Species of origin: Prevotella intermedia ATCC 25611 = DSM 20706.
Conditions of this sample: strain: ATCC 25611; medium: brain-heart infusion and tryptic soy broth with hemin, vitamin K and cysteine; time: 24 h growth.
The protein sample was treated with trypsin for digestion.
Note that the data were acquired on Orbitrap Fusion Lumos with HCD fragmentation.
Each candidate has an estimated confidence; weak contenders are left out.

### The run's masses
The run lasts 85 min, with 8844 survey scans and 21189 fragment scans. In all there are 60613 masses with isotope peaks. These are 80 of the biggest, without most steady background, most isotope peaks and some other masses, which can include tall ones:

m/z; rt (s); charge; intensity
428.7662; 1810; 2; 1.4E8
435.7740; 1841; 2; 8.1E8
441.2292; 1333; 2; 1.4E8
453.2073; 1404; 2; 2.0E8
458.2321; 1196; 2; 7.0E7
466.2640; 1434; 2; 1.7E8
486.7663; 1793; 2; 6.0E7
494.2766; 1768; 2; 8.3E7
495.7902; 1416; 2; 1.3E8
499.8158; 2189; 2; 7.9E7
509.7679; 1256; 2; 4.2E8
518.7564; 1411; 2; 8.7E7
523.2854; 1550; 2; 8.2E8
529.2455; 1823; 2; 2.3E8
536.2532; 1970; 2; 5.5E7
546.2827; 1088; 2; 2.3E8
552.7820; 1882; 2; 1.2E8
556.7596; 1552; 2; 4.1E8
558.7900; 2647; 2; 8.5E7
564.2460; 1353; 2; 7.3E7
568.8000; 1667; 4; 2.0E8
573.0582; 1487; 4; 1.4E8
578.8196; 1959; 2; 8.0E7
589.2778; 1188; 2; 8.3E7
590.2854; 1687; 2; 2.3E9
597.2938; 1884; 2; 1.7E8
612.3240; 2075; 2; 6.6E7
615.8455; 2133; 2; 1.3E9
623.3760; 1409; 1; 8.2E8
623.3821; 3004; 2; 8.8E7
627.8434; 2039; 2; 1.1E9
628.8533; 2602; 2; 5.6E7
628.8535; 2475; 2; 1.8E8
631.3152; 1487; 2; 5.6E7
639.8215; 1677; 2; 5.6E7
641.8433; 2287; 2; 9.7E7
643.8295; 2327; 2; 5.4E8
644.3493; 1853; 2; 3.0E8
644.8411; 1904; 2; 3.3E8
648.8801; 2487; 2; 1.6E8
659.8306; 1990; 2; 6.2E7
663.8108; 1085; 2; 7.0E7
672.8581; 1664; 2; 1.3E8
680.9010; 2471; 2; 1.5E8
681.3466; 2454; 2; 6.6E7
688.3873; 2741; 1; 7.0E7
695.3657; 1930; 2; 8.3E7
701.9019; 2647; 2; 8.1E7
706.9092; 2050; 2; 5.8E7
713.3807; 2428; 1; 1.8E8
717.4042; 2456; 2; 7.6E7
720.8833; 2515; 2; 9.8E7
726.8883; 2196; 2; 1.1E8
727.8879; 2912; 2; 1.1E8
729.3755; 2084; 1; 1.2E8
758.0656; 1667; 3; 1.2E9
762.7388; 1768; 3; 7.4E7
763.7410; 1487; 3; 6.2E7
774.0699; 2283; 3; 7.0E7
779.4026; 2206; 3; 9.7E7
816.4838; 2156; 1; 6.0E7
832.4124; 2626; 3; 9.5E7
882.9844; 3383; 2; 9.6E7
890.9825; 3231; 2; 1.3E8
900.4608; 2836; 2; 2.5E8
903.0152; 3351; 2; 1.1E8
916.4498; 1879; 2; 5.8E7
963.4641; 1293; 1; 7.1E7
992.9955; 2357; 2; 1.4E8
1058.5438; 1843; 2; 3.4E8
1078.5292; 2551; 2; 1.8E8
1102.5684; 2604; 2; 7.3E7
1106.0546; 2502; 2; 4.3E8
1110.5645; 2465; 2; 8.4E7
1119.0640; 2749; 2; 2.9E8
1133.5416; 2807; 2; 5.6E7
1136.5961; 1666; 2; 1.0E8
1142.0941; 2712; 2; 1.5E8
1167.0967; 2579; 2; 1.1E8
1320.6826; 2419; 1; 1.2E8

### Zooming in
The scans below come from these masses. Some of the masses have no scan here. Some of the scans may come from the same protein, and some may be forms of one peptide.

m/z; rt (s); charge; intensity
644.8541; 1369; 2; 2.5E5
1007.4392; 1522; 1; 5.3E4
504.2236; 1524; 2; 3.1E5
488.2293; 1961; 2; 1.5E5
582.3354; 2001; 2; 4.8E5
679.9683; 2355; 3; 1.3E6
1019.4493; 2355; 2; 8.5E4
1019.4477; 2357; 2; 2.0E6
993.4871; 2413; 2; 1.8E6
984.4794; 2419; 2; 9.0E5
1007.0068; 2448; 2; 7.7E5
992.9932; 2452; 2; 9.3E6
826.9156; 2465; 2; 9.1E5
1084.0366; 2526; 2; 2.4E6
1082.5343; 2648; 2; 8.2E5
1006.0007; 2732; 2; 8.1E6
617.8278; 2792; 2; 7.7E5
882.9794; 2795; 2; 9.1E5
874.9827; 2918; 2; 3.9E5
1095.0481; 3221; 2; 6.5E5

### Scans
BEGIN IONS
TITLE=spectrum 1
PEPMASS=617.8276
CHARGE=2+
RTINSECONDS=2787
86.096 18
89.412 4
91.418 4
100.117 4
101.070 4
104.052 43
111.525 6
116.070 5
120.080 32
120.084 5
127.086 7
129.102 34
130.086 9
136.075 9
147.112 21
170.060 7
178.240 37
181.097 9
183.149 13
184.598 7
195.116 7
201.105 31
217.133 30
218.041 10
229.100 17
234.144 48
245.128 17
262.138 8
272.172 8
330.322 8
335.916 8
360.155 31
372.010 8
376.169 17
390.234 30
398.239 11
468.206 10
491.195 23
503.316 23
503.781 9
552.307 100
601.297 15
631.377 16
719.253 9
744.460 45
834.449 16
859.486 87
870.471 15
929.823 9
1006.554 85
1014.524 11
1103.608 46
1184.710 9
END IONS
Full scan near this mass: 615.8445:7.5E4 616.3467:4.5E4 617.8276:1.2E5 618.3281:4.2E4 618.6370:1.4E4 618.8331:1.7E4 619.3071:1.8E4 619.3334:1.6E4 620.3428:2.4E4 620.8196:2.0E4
Potential peptides:
* MPFDLQIGVSK | 0.99
From: Type IX secretion system membrane protein PorP/SprF (CTM50_03080, A0A0T7APV3)
Assigned peaks: 147.112 (y1 +K) | 234.144 (y2 +S) | 390.234 (y4 +GV) | 503.316 (y5 +I) | 631.377 (y6 +Q) | 744.460 (y7 +L) | 859.486 (y8 +D) | 1006.554 (y9 +F) | 503.781 (y9²⁺) | 1103.608 (y10 +P) | 552.307 (y10²⁺) | 229.100 (b2 +MP) | 376.169 (b3 +F) | 491.195 (b4 +D) | 129.102 (y1-H2O) | 130.086 (y1-NH3) | 201.105 (a2) | 217.133 (internal-PF-CO) | 245.128 (internal-PF) | 360.155 (internal-PFD) | 398.239 (internal-QIGV) | 601.297 (internal-PFDLQ) | 86.096 (imm(L/I)) | 101.070 (imm(Q)) | 104.052 (imm(M)) | 120.080 (imm(F))

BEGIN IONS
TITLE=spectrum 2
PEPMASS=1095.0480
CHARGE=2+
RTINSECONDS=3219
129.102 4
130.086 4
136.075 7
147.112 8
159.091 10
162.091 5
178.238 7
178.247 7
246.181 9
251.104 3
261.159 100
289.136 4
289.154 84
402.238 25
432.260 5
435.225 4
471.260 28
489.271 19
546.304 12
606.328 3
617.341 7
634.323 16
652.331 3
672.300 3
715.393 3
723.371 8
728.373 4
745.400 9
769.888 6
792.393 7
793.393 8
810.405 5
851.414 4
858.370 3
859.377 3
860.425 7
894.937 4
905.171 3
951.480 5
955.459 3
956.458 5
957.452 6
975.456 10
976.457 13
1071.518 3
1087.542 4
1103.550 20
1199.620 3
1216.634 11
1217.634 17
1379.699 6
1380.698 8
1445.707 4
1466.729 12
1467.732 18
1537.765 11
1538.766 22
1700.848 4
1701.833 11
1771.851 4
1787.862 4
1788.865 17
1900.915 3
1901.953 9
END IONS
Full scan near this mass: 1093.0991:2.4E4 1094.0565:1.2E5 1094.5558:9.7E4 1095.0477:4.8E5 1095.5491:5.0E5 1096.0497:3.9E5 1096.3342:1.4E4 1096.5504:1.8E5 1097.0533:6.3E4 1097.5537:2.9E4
Potential peptides:
* [Delta:H(2)C(2)]-YVLSYASYIKDDQAGGWVK | 0.90
From: Lipocalin-like domain-containing protein (CUB97_06975, A0A2M8M9W2)
Assigned peaks: 147.112 (y1 +K) | 246.181 (y2 +V) | 432.260 (y3 +W) | 546.304 (y5 +GG) | 617.341 (y6 +A) | 745.400 (y7 +Q) | 860.425 (y8 +D) | 975.456 (y9 +D) | 1103.550 (y10 +K) | 1216.634 (y11 +I) | 1379.699 (y12 +Y) | 1466.729 (y13 +S) | 1537.765 (y14 +A) | 1787.862 (y16 +SY) | 289.154 (b2 +[Delta:H(2)C(2)]-YV) | 402.238 (b3 +L) | 489.271 (b4 +S) | 652.331 (b5 +Y) | 723.371 (b6 +A) | 810.405 (b7 +S) | 129.102 (y1-H2O) | 130.086 (y1-NH3) | 728.373 (y7-NH3) | 957.452 (y9-H2O) | 471.260 (b4-H2O) | 634.323 (b5-H2O) | 792.393 (b7-H2O) | 955.459 (b8-H2O) | 162.091 (a1) | 261.159 (a2) | 251.104 (internal-SY) | 435.225 (internal-LSYA) | 136.075 (imm(Y)) | 159.091 (imm(W)) | 1217.634 (y11 M+1) | 1380.698 (y12 M+1) | 1467.732 (y13 M+1)

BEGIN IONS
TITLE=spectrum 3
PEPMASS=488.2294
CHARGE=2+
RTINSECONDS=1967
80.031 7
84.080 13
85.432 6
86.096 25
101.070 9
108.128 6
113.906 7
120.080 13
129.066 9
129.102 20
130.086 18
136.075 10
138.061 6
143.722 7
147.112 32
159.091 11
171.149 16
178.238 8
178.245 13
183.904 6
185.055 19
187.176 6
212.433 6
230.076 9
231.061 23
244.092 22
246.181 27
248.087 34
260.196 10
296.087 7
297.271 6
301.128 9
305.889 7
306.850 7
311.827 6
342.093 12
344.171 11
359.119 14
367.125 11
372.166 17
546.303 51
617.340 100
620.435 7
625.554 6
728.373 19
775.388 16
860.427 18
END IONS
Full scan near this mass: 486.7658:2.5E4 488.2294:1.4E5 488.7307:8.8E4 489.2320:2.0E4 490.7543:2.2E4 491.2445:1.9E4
Relative to scan 2, this peptide measures about 1213.64 Da lighter. Recurring here: scan 2's y1, y2, y5, y6 and y8.
Potential peptides:
* DDQAGGWVK | 0.99
From: Lipocalin-like domain-containing protein (CUB97_06975, A0A2M8M9W2)
Assigned peaks: 147.112 (y1 +K) | 246.181 (y2 +V) | 546.303 (y5 +GGW) | 617.340 (y6 +A) | 860.427 (y8 +DQ) | 231.061 (b2 +DD) | 359.119 (b3 +Q) | 129.102 (y1-H2O) | 130.086 (y1-NH3) | 728.373 (y7-NH3) | 342.093 (b3-NH3) | 129.066 (internal-AG) | 244.092 (internal-DQ) | 301.128 (internal-GGW) | 372.166 (internal-AGGW) | 84.080 (imm(K-NH3)) | 101.070 (imm(Q)) | 159.091 (imm(W))

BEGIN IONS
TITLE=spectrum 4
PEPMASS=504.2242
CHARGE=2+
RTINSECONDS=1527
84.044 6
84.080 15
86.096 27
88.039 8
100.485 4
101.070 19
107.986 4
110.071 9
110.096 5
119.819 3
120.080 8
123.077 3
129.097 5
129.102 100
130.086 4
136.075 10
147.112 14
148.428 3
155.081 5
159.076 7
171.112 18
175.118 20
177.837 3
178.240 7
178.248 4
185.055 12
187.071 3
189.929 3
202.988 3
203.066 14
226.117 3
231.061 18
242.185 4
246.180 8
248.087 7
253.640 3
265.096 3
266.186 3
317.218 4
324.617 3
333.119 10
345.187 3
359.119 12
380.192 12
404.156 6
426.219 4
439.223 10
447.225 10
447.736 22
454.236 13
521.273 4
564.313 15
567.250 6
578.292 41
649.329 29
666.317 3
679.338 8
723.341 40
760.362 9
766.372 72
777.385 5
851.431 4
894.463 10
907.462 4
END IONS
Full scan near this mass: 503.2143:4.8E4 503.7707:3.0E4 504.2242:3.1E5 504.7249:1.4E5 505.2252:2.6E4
Relative to scan 3, the neutral mass is about 31.99 Da heavier. Shared peaks include scan 3's b2, b3, y1 and y2. Moved by the same mass: that scan's y5 to 578.292, y6 to 649.329.
Potential peptides:
* DDQAGGW[Dioxidation]VK | 0.90
From: Lipocalin-like domain-containing protein (CUB97_06975, A0A2M8M9W2)
Assigned peaks: 147.112 (y1 +K) | 246.180 (y2 +V) | 521.273 (y4 +GW[Dioxidation]) | 578.292 (y5 +G) | 649.329 (y6 +A) | 777.385 (y7 +Q) | 231.061 (b2 +DD) | 359.119 (b3 +Q) | 129.102 (y1-H2O) | 130.086 (y1-NH3) | 447.225 (y3-NH3) | 760.362 (y7-NH3) | 88.039 (a1) | 203.066 (a2) | 333.119 (internal-GGW[Dioxidation]) | 404.156 (internal-AGGW[Dioxidation]) | 84.044 (imm(Q-NH3)) | 84.080 (imm(K-NH3)) | 101.070 (imm(Q))

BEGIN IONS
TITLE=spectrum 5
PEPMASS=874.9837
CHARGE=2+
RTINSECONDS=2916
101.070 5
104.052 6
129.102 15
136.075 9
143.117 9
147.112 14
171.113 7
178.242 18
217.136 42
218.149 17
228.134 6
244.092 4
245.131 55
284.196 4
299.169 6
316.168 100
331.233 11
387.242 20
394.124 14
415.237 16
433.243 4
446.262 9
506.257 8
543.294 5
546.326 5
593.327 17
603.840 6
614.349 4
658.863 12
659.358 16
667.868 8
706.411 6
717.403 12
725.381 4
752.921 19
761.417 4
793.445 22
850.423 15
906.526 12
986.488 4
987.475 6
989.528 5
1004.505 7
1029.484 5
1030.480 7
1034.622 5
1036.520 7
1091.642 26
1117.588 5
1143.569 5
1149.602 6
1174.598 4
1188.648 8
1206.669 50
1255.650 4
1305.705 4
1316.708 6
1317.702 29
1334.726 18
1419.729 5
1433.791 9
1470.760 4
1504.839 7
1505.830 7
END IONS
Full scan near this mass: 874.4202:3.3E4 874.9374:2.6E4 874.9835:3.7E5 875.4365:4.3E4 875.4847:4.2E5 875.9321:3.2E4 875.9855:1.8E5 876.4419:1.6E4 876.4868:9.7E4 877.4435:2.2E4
Potential peptides:
* MLAVQN[Deamidated]GKLSIFDIAK | 0.99
From: Lipocalin-like domain-containing protein (CUB97_06975, A0A2M8M9W2)
Assigned peaks: 147.112 (y1 +K) | 218.149 (y2 +A) | 331.233 (y3 +I) | 446.262 (y4 +D) | 593.327 (y5 +F) | 706.411 (y6 +I) | 793.445 (y7 +S) | 906.526 (y8 +L) | 1034.622 (y9 +K) | 1091.642 (y10 +G) | 546.326 (y10²⁺) | 1206.669 (y11 +N[Deamidated]) | 603.840 (y11²⁺) | 1334.726 (y12 +Q) | 667.868 (y12²⁺) | 1433.791 (y13 +V) | 717.403 (y13²⁺) | 1504.839 (y14 +A) | 752.921 (y14²⁺) | 245.131 (b2 +ML) | 316.168 (b3 +A) | 415.237 (b4 +V) | 543.294 (b5 +Q) | 129.102 (y1-H2O) | 1316.708 (y12-H2O) | 1317.702 (y12-NH3) | 658.863 (y12-H2O²⁺) | 659.358 (y12-NH3²⁺) | 217.136 (a2) | 387.242 (a4) | 143.117 (internal-AV-CO) | 171.113 (internal-AV) | 228.134 (internal-VQ) | 244.092 (internal-QN[Deamidated]) | 284.196 (internal-LAV) | 299.169 (internal-AVQ) | 101.070 (imm(Q)) | 104.052 (imm(M)) | 1505.830 (y14 M+1)

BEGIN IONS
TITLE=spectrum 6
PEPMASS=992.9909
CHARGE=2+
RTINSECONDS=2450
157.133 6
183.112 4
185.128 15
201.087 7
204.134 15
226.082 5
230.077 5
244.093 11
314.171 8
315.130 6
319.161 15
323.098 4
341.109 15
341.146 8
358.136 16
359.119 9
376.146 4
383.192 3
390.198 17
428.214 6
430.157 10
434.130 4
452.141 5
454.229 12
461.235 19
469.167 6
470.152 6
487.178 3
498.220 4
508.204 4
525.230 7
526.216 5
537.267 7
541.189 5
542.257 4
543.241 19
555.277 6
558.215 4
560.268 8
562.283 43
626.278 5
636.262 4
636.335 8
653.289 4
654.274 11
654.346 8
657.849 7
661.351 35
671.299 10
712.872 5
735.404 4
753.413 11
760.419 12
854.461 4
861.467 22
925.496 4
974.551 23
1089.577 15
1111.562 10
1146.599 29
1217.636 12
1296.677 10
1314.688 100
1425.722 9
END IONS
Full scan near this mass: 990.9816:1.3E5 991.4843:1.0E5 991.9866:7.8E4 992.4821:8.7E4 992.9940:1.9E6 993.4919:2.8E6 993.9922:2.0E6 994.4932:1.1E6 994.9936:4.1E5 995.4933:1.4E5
Potential peptides:
* LAENDQPAGDLTVVTAADGK | 0.99
From: Lipocalin-like domain-containing protein (CUB97_06975, A0A2M8M9W2)
Assigned peaks: 204.134 (y2 +GK) | 319.161 (y3 +D) | 390.198 (y4 +A) | 461.235 (y5 +A) | 562.283 (y6 +T) | 661.351 (y7 +V) | 760.419 (y8 +V) | 861.467 (y9 +T) | 974.551 (y10 +L) | 1089.577 (y11 +D) | 1146.599 (y12 +G) | 1217.636 (y13 +A) | 1314.688 (y14 +P) | 657.849 (y14²⁺) | 185.128 (b2 +LA) | 314.171 (b3 +E) | 428.214 (b4 +N) | 543.241 (b5 +D) | 671.299 (b6 +Q) | 1296.677 (y14-H2O) | 1425.722 (y15-NH3) | 712.872 (y15-H2O²⁺) | 525.230 (b5-H2O) | 526.216 (b5-NH3) | 653.289 (b6-H2O) | 654.274 (b6-NH3) | 157.133 (a2) | 201.087 (internal-AE) | 226.082 (internal-EN-H2O) | 230.077 (internal-ND) | 244.093 (internal-EN) | 315.130 (internal-AEN) | 341.109 (internal-END-H2O) | 341.146 (internal-DQP) | 358.136 (internal-NDQ) | 359.119 (internal-END) | 430.157 (internal-AEND) | 454.229 (internal-PAGDL) | 487.178 (internal-ENDQ) | 555.277 (internal-PAGDLT)

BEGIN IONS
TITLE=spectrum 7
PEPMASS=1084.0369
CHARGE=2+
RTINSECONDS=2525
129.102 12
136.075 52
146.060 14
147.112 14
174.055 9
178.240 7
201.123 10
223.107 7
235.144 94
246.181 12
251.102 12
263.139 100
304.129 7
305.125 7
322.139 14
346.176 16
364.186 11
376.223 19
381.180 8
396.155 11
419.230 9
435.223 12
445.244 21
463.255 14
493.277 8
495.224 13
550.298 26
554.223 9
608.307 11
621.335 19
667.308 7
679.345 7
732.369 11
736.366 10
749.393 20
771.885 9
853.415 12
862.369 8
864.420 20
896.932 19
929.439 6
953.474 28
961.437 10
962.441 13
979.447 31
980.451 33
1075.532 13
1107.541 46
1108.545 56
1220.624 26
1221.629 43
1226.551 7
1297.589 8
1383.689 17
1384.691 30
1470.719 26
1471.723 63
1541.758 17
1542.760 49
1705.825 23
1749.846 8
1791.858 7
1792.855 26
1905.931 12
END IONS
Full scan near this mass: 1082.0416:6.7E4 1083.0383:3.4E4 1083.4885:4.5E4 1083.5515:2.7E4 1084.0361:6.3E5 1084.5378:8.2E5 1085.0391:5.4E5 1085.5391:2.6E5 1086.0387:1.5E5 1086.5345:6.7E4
Potential peptides:
* YVLSYASYIKDDQAGGW[Trp->Kynurenin]VK | 0.90
From: Lipocalin-like domain-containing protein (CUB97_06975, A0A2M8M9W2)
Assigned peaks: 147.112 (y1 +K) | 246.181 (y2 +V) | 493.277 (y4 +GW[Trp->Kynurenin]) | 550.298 (y5 +G) | 621.335 (y6 +A) | 749.393 (y7 +Q) | 864.420 (y8 +D) | 979.447 (y9 +D) | 1107.541 (y10 +K) | 1220.624 (y11 +I) | 1383.689 (y12 +Y) | 1470.719 (y13 +S) | 1541.758 (y14 +A) | 1791.858 (y16 +SY) | 263.139 (b2 +YV) | 376.223 (b3 +L) | 463.255 (b4 +S) | 129.102 (y1-H2O) | 419.230 (y3-NH3) | 732.369 (y7-NH3) | 445.244 (b4-H2O) | 608.307 (b5-H2O) | 679.345 (b6-H2O) | 929.439 (b8-H2O) | 235.144 (a2) | 1075.532 (precursor-NH3²⁺) | 201.123 (internal-LS) | 223.107 (internal-SY-CO) | 251.102 (internal-SY) | 304.129 (internal-SYA-H2O) | 305.125 (internal-GGW[Trp->Kynurenin]) | 322.139 (internal-SYA) | 346.176 (internal-LSY-H2O) | 364.186 (internal-LSY) | 435.223 (internal-LSYA) | 136.075 (imm(Y)) | 980.451 (y9 M+1) | 1108.545 (y10 M+1)

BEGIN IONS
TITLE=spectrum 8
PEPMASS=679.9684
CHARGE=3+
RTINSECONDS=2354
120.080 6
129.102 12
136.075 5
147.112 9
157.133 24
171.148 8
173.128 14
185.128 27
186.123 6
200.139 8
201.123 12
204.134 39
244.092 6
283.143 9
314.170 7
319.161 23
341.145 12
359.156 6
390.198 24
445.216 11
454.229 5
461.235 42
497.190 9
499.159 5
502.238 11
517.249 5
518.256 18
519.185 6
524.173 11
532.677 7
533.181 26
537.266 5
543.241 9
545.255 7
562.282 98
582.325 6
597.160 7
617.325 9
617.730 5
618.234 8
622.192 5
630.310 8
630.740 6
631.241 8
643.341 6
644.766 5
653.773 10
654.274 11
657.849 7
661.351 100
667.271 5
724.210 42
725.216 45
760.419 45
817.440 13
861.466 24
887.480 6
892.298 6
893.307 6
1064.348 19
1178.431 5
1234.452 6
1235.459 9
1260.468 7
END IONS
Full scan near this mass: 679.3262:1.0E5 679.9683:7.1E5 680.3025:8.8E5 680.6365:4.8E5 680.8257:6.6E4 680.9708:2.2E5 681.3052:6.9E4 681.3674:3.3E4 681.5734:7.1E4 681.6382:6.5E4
Relative to scan 6, this peptide measures about 52.92 Da heavier. The peaks in common include scan 6's y3, y4, y5, y6, y7, y8, y9 and y14²⁺. Shifted by that mass: that scan's b6 to 724.210.
Potential peptides:
* LAENDQPAGDLTVVTAADGK + an iron(III) ion in place of three protons (+52.911 Da) (site open) | 0.90
From: Lipocalin-like domain-containing protein (CUB97_06975, A0A2M8M9W2)
Assigned peaks: 147.112 (y1 +K) | 204.134 (y2 +G) | 319.161 (y3 +D) | 390.198 (y4 +A) | 461.235 (y5 +A) | 562.282 (y6 +T) | 661.351 (y7 +V) | 760.419 (y8 +V) | 861.466 (y9 +T) | 657.849 (y14²⁺) | 185.128 (b2 +LA) | 314.170 (b3 +E) | 724.210 (b6 +ND[Cation:Fe]Q) | 892.298 (b8 +PA) | 1064.348 (b10 +GD) | 129.102 (y1-H2O) | 186.123 (y2-H2O) | 545.255 (y6-NH3) | 643.341 (y7-H2O) | 1260.468 (b12-H2O) | 157.133 (a2) | 173.128 (internal-TV-CO) | 201.123 (internal-TV) | 244.092 (internal-EN) | 341.145 (internal-PAGD) | 359.156 (internal-TAAD) | 454.229 (internal-PAGDL) | 893.307 (b8 M+1)

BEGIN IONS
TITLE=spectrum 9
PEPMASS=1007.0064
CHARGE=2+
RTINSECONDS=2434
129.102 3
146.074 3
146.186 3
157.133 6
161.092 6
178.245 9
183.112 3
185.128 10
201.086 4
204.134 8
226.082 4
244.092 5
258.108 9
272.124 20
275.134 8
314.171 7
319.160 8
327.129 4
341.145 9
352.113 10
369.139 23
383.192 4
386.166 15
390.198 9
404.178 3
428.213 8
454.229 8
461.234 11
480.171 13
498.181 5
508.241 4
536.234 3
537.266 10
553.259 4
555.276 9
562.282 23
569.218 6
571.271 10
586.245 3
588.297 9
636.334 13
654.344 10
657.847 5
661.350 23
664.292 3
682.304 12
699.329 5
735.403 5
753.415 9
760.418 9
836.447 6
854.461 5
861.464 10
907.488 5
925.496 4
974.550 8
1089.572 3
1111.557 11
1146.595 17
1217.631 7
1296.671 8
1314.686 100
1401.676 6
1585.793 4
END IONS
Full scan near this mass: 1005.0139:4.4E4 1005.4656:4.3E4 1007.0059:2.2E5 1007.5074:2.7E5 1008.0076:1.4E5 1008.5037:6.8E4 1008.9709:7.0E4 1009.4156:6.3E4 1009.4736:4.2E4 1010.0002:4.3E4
Potential peptides: unassigned

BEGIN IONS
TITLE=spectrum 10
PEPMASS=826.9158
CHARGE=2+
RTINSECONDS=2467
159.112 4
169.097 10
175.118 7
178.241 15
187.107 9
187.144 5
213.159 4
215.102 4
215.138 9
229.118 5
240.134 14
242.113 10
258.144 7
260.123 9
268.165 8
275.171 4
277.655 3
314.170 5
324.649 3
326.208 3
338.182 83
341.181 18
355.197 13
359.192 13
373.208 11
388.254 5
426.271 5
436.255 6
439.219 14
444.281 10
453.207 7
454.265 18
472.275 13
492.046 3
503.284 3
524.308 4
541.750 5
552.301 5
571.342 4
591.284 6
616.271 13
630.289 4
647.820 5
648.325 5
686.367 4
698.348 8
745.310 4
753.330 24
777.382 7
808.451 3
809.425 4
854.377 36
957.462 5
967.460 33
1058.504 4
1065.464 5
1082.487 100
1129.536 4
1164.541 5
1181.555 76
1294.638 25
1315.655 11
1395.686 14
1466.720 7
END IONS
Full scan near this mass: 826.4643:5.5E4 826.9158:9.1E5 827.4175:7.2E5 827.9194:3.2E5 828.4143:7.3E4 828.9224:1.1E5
Potential peptides:
* VSATLVDLTHYDYR | 0.99
From: Type IX secretion system membrane protein PorP/SprF (CTM50_03080, A0A0T7APV3)
Assigned peaks: 175.118 (y1 +R) | 338.182 (y2 +Y) | 453.207 (y3 +D) | 616.271 (y4 +Y) | 753.330 (y5 +H) | 854.377 (y6 +T) | 967.460 (y7 +L) | 1082.487 (y8 +D) | 541.750 (y8²⁺) | 1181.555 (y9 +V) | 591.284 (y9²⁺) | 1294.638 (y10 +L) | 647.820 (y10²⁺) | 1395.686 (y11 +T) | 698.348 (y11²⁺) | 1466.720 (y12 +A) | 777.382 (y13²⁺ +S) | 187.107 (b2 +VS) | 258.144 (b3 +A) | 359.192 (b4 +T) | 472.275 (b5 +L) | 571.342 (b6 +V) | 686.367 (b7 +D) | 1315.655 (b12) | 1065.464 (y8-NH3) | 169.097 (b2-H2O) | 240.134 (b3-H2O) | 341.181 (b4-H2O) | 454.265 (b5-H2O) | 159.112 (a2) | 444.281 (a5) | 187.144 (internal-TL-CO) | 213.159 (internal-LV) | 215.102 (internal-VD) | 215.138 (internal-TL) | 229.118 (internal-DL) | 242.113 (internal-SAT-H2O) | 260.123 (internal-SAT) | 373.208 (internal-SATL) | 648.325 (y10²⁺ M+1)

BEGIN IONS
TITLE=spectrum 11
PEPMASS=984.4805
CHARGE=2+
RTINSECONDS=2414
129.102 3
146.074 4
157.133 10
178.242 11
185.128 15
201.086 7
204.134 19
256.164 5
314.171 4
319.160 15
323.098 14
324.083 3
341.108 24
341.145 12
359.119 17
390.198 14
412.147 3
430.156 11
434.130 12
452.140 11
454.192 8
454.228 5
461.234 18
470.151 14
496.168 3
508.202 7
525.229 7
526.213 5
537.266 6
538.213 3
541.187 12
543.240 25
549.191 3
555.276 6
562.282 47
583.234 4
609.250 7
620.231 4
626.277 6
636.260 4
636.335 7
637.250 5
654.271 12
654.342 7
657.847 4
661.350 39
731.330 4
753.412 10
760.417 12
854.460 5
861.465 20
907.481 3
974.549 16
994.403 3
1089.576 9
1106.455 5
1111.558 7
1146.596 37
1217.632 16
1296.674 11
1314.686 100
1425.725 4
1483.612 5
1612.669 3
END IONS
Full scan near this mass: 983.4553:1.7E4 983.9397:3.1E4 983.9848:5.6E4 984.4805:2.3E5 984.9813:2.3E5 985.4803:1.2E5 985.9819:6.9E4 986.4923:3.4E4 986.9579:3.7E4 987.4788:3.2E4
Compared with scan 6, the neutral mass is about 17.02 Da lighter. The peaks in common include scan 6's y8, y9, y10, y11, y12, y13, y14 and y14²⁺. Shifted by that mass: that scan's b6 to 654.271.
Potential peptides:
* LAENDQ[Ammonia-loss]PAGDLTVVTAADGK | 0.85
* another sequence or form | 0.15
From: Lipocalin-like domain-containing protein (CUB97_06975, A0A2M8M9W2)
Assigned peaks: 204.134 (y2 +GK) | 319.160 (y3 +D) | 390.198 (y4 +A) | 461.234 (y5 +A) | 562.282 (y6 +T) | 661.350 (y7 +V) | 760.417 (y8 +V) | 861.465 (y9 +T) | 974.549 (y10 +L) | 1089.576 (y11 +D) | 1146.596 (y12 +G) | 1217.632 (y13 +A) | 1314.686 (y14 +P) | 657.847 (y14²⁺) | 1425.725 (y15 +Q[Ammonia-loss]) | 185.128 (b2 +LA) | 314.171 (b3 +E) | 543.240 (b5 +ND) | 654.271 (b6 +Q[Ammonia-loss]) | 994.403 (b10) | 129.102 (y1-H2O) | 1296.674 (y14-H2O) | 525.229 (b5-H2O) | 526.213 (b5-NH3) | 636.260 (b6-H2O) | 637.250 (b6-NH3) | 157.133 (a2) | 626.277 (a6) | 201.086 (internal-AE) | 341.108 (internal-NDQ[Ammonia-loss]) | 341.145 (internal-PAGD) | 359.119 (internal-END) | 430.156 (internal-AEND) | 454.228 (internal-PAGDL) | 470.151 (internal-ENDQ[Ammonia-loss]) | 555.276 (internal-PAGDLT)

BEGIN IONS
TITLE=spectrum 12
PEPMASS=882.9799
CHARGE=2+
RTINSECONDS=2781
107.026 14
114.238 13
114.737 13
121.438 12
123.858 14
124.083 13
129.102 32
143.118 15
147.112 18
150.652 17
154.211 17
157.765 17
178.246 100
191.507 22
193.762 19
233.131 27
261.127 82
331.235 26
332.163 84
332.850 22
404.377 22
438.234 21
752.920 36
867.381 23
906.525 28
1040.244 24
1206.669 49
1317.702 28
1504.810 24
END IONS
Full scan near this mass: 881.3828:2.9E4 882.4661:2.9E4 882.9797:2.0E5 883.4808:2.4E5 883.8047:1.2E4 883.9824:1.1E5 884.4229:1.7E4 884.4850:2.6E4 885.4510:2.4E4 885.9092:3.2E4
Relative to scan 5, this peptide measures about 15.99 Da heavier. The peaks in common include that scan's y1, y3, y8, y11 and y14²⁺. Shifted by that mass: that scan's b2 to 261.127, b3 to 332.163.
Potential peptides:
* M[Oxidation]LAVQN[Deamidated]GKLSIFDIAK | 0.60
* another sequence or form | 0.40
From: Lipocalin-like domain-containing protein (CUB97_06975, A0A2M8M9W2), if the peptide is right
Assigned peaks: 147.112 (y1 +K) | 331.235 (y3 +IA) | 906.525 (y8) | 1206.669 (y11 +N[Deamidated]GK) | 752.920 (y14²⁺ +AVQ) | 261.127 (b2 +M[Oxidation]L) | 332.163 (b3 +A) | 129.102 (y1-H2O) | 1317.702 (y12-NH3) | 233.131 (a2)

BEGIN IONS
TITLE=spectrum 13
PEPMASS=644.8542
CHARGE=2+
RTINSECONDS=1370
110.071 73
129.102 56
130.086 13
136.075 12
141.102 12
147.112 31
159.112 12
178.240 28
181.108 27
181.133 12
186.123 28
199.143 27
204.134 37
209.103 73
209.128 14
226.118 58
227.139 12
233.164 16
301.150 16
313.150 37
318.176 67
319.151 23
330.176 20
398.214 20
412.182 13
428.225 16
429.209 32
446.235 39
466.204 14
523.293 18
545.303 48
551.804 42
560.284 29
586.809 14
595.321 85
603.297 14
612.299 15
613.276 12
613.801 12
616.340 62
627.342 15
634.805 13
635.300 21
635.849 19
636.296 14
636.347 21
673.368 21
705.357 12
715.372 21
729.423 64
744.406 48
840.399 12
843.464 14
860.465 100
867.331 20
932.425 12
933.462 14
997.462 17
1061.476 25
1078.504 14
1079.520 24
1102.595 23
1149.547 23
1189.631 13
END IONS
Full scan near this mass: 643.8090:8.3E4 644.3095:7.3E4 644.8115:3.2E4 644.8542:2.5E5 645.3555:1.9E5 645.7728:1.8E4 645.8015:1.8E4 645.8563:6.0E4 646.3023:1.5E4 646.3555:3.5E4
Potential peptides:
* VSGK[Carbamidomethyl]MLAVQNGK | 0.90
From: Lipocalin-like domain-containing protein (CUB97_06975, A0A2M8M9W2)
Assigned peaks: 147.112 (y1 +K) | 204.134 (y2 +G) | 318.176 (y3 +N) | 446.235 (y4 +Q) | 545.303 (y5 +V) | 616.340 (y6 +A) | 729.423 (y7 +L) | 860.465 (y8 +M) | 523.293 (y9²⁺ +K[Carbamidomethyl]) | 1102.595 (y10 +G) | 551.804 (y10²⁺) | 1189.631 (y11 +S) | 595.321 (y11²⁺) | 560.284 (b5) | 673.368 (b6 +L) | 744.406 (b7 +A) | 129.102 (y1-H2O) | 130.086 (y1-NH3) | 186.123 (y2-H2O) | 301.150 (y3-NH3) | 428.225 (y4-H2O) | 429.209 (y4-NH3) | 586.809 (y11-NH3²⁺) | 226.118 (b3-H2O) | 159.112 (a2) | 635.849 (precursor-H2O²⁺) | 636.347 (precursor-NH3²⁺) | 330.176 (internal-SGK[Carbamidomethyl])

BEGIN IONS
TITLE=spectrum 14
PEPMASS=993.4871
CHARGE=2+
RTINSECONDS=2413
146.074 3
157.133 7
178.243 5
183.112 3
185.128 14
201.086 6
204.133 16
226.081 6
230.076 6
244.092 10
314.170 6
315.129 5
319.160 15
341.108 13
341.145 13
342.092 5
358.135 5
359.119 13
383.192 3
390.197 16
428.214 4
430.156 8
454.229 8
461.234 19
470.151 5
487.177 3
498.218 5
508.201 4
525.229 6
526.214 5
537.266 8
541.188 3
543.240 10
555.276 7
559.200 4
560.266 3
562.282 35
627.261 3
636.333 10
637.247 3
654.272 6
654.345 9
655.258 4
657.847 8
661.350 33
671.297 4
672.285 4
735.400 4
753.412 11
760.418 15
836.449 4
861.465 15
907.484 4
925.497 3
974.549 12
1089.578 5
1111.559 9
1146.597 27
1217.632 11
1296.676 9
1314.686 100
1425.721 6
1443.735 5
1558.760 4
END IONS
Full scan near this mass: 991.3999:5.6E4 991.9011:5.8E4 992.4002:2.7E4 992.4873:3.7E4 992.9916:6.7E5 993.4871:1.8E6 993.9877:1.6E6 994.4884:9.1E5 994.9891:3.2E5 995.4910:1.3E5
Relative to scan 6, the neutral mass is about 0.99 Da heavier. Recurring here: that scan's y8, y9, y10, y11, y12, y13, y14 and y14²⁺. Moved by the same mass: that scan's b6 to 672.285.
Potential peptides:
* LAENDQ[Deamidated]PAGDLTVVTAADGK | 0.99
From: Lipocalin-like domain-containing protein (CUB97_06975, A0A2M8M9W2)
Assigned peaks: 204.133 (y2 +GK) | 319.160 (y3 +D) | 390.197 (y4 +A) | 461.234 (y5 +A) | 562.282 (y6 +T) | 661.350 (y7 +V) | 760.418 (y8 +V) | 861.465 (y9 +T) | 974.549 (y10 +L) | 1089.578 (y11 +D) | 1146.597 (y12 +G) | 1217.632 (y13 +A) | 1314.686 (y14 +P) | 657.847 (y14²⁺) | 1443.735 (y15 +Q[Deamidated]) | 1558.760 (y16 +D) | 185.128 (b2 +LA) | 314.170 (b3 +E) | 428.214 (b4 +N) | 543.240 (b5 +D) | 672.285 (b6 +Q[Deamidated]) | 1296.676 (y14-H2O) | 1425.721 (y15-H2O) | 525.229 (b5-H2O) | 526.214 (b5-NH3) | 654.272 (b6-H2O) | 655.258 (b6-NH3) | 157.133 (a2) | 201.086 (internal-AE) | 226.081 (internal-EN-H2O) | 230.076 (internal-ND) | 244.092 (internal-EN) | 315.129 (internal-AEN) | 341.108 (internal-END-H2O) | 341.145 (internal-PAGD) | 359.119 (internal-END) | 430.156 (internal-AEND) | 454.229 (internal-PAGDL) | 555.276 (internal-PAGDLT)

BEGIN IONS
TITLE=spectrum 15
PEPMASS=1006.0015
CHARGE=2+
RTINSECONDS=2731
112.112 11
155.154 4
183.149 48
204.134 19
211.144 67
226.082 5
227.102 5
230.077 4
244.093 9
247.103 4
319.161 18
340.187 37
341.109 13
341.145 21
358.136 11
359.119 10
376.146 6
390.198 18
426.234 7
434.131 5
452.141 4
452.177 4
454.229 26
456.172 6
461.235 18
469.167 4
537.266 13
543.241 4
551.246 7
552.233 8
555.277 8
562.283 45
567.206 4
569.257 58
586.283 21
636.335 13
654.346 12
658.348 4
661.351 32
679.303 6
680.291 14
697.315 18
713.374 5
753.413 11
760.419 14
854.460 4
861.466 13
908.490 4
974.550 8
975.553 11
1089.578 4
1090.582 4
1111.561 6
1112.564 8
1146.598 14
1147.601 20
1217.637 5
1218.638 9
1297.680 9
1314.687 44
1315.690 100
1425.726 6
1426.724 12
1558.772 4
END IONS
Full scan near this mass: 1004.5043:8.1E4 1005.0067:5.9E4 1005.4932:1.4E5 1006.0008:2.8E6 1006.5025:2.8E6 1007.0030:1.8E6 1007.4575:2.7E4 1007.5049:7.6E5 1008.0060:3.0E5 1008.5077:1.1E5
Compared with scan 6, the neutral mass is about 26.02 Da heavier. Recurring here: scan 6's y7, y8, y9, y10, y11, y12, y13 and y14. Shifted by that mass: that scan's b2 to 211.144, b3 to 340.187, b4 to 454.229, b5 to 569.257, b6 to 697.315.
Potential peptides:
* [Delta:H(2)C(2)]-LAENDQPAGDLTVVTAADGK | 0.85
* another sequence or form | 0.15
From: Lipocalin-like domain-containing protein (CUB97_06975, A0A2M8M9W2)
Assigned peaks: 204.134 (y2 +GK) | 319.161 (y3 +D) | 390.198 (y4 +A) | 461.235 (y5 +A) | 562.283 (y6 +T) | 661.351 (y7 +V) | 760.419 (y8 +V) | 861.466 (y9 +T) | 974.550 (y10 +L) | 1089.578 (y11 +D) | 1146.598 (y12 +G) | 1217.637 (y13 +A) | 1314.687 (y14 +P) | 211.144 (b2 +[Delta:H(2)C(2)]-LA) | 340.187 (b3 +E) | 454.229 (b4 +N) | 569.257 (b5 +D) | 697.315 (b6 +Q) | 1425.726 (y15-NH3) | 551.246 (b5-H2O) | 552.233 (b5-NH3) | 679.303 (b6-H2O) | 680.291 (b6-NH3) | 112.112 (a1) | 183.149 (a2) | 426.234 (a4) | 226.082 (internal-EN-H2O) | 230.077 (internal-ND) | 244.093 (internal-EN) | 341.109 (internal-END-H2O) | 341.145 (internal-DQP) | 358.136 (internal-NDQ) | 359.119 (internal-END) | 555.277 (internal-PAGDLT) | 1090.582 (y11 M+1)

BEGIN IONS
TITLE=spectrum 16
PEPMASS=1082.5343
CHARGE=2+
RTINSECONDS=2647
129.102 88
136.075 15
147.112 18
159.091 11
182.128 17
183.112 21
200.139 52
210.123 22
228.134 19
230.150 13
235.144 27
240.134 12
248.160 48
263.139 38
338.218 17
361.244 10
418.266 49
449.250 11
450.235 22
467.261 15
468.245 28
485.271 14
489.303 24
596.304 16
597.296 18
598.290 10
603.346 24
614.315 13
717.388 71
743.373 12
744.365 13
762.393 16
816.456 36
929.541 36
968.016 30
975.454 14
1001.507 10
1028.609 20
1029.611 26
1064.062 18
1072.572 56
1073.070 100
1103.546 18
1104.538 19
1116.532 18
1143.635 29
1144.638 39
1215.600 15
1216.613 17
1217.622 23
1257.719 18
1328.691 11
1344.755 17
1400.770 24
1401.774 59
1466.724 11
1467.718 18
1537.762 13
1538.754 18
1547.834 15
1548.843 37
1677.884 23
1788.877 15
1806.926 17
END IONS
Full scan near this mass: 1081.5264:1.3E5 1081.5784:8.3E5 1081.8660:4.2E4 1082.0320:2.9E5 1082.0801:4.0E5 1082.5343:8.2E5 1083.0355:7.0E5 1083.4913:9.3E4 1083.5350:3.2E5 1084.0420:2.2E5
Potential peptides:
* YVLSYASYIKDDQ[Deamidated]AGGWVK | 0.40
* another sequence or form | 0.60
From: Lipocalin-like domain-containing protein (CUB97_06975, A0A2M8M9W2), if the peptide is right
Assigned peaks: 147.112 (y1 +K) | 1104.538 (y10) | 1217.622 (y11 +I) | 1467.718 (y13 +SY) | 1538.754 (y14 +A) | 263.139 (b2 +YV) | 129.102 (y1-H2O) | 235.144 (a2) | 136.075 (imm(Y)) | 159.091 (imm(W))

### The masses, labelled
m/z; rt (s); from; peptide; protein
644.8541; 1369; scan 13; VSGK[Carbamidomethyl]MLAVQNGK; Lipocalin-like domain-containing protein (A0A2M8M9W2)
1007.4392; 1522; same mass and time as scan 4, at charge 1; DDQAGGW[Dioxidation]VK; Lipocalin-like domain-containing protein (A0A2M8M9W2)
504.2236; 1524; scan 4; DDQAGGW[Dioxidation]VK; Lipocalin-like domain-containing protein (A0A2M8M9W2)
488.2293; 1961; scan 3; DDQAGGWVK; Lipocalin-like domain-containing protein (A0A2M8M9W2)
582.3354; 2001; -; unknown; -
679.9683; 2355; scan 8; LAENDQPAGDLTVVTAADGK and an iron(III) ion in place of three protons (+52.911 Da), position not fixed by the fragments; Lipocalin-like domain-containing protein (A0A2M8M9W2)
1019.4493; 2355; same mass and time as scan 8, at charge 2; LAENDQPAGDLTVVTAADGK plus an iron(III) ion in place of three protons (+52.911 Da), site not determined; Lipocalin-like domain-containing protein (A0A2M8M9W2)
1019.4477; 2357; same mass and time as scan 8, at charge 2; LAENDQPAGDLTVVTAADGK plus an iron(III) ion in place of three protons (+52.911 Da), site not determined; Lipocalin-like domain-containing protein (A0A2M8M9W2)
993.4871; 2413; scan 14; LAENDQ[Deamidated]PAGDLTVVTAADGK; Lipocalin-like domain-containing protein (A0A2M8M9W2)
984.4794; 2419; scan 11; LAENDQ[Ammonia-loss]PAGDLTVVTAADGK; Lipocalin-like domain-containing protein (A0A2M8M9W2)
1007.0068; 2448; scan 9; unknown; -
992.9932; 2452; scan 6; LAENDQPAGDLTVVTAADGK; Lipocalin-like domain-containing protein (A0A2M8M9W2)
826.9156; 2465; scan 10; VSATLVDLTHYDYR; Type IX secretion system membrane protein PorP/SprF (A0A0T7APV3)
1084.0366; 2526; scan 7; YVLSYASYIKDDQAGGW[Trp->Kynurenin]VK; Lipocalin-like domain-containing protein (A0A2M8M9W2)
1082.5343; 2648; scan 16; YVLSYASYIKDDQ[Deamidated]AGGWVK (only a guess); Lipocalin-like domain-containing protein (A0A2M8M9W2), if the peptide is right
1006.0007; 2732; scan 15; [Delta:H(2)C(2)]-LAENDQPAGDLTVVTAADGK; Lipocalin-like domain-containing protein (A0A2M8M9W2)
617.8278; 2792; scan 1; MPFDLQIGVSK; Type IX secretion system membrane protein PorP/SprF (A0A0T7APV3)
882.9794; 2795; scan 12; M[Oxidation]LAVQN[Deamidated]GKLSIFDIAK (uncertain); Lipocalin-like domain-containing protein (A0A2M8M9W2), if the peptide is right
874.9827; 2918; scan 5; MLAVQN[Deamidated]GKLSIFDIAK; Lipocalin-like domain-containing protein (A0A2M8M9W2)
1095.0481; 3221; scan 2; [Delta:H(2)C(2)]-YVLSYASYIKDDQAGGWVK; Lipocalin-like domain-containing protein (A0A2M8M9W2)

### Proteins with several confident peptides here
- Scans 1 and 10: 2 peptides of Type IX secretion system membrane protein PorP/SprF (CTM50_03080, A0A0T7APV3). These scans cover residues 201-211 and 220-233 of its 314 residues.
- Scans 2, 3, 4, 5, 6, 7, 8, 11, 13, 14 and 15: 5 peptides of Lipocalin-like domain-containing protein (CUB97_06975, A0A2M8M9W2). These scans cover residues 40-79 and 85-103 of its 256 residues. Scans 12 and 16 may belong here too.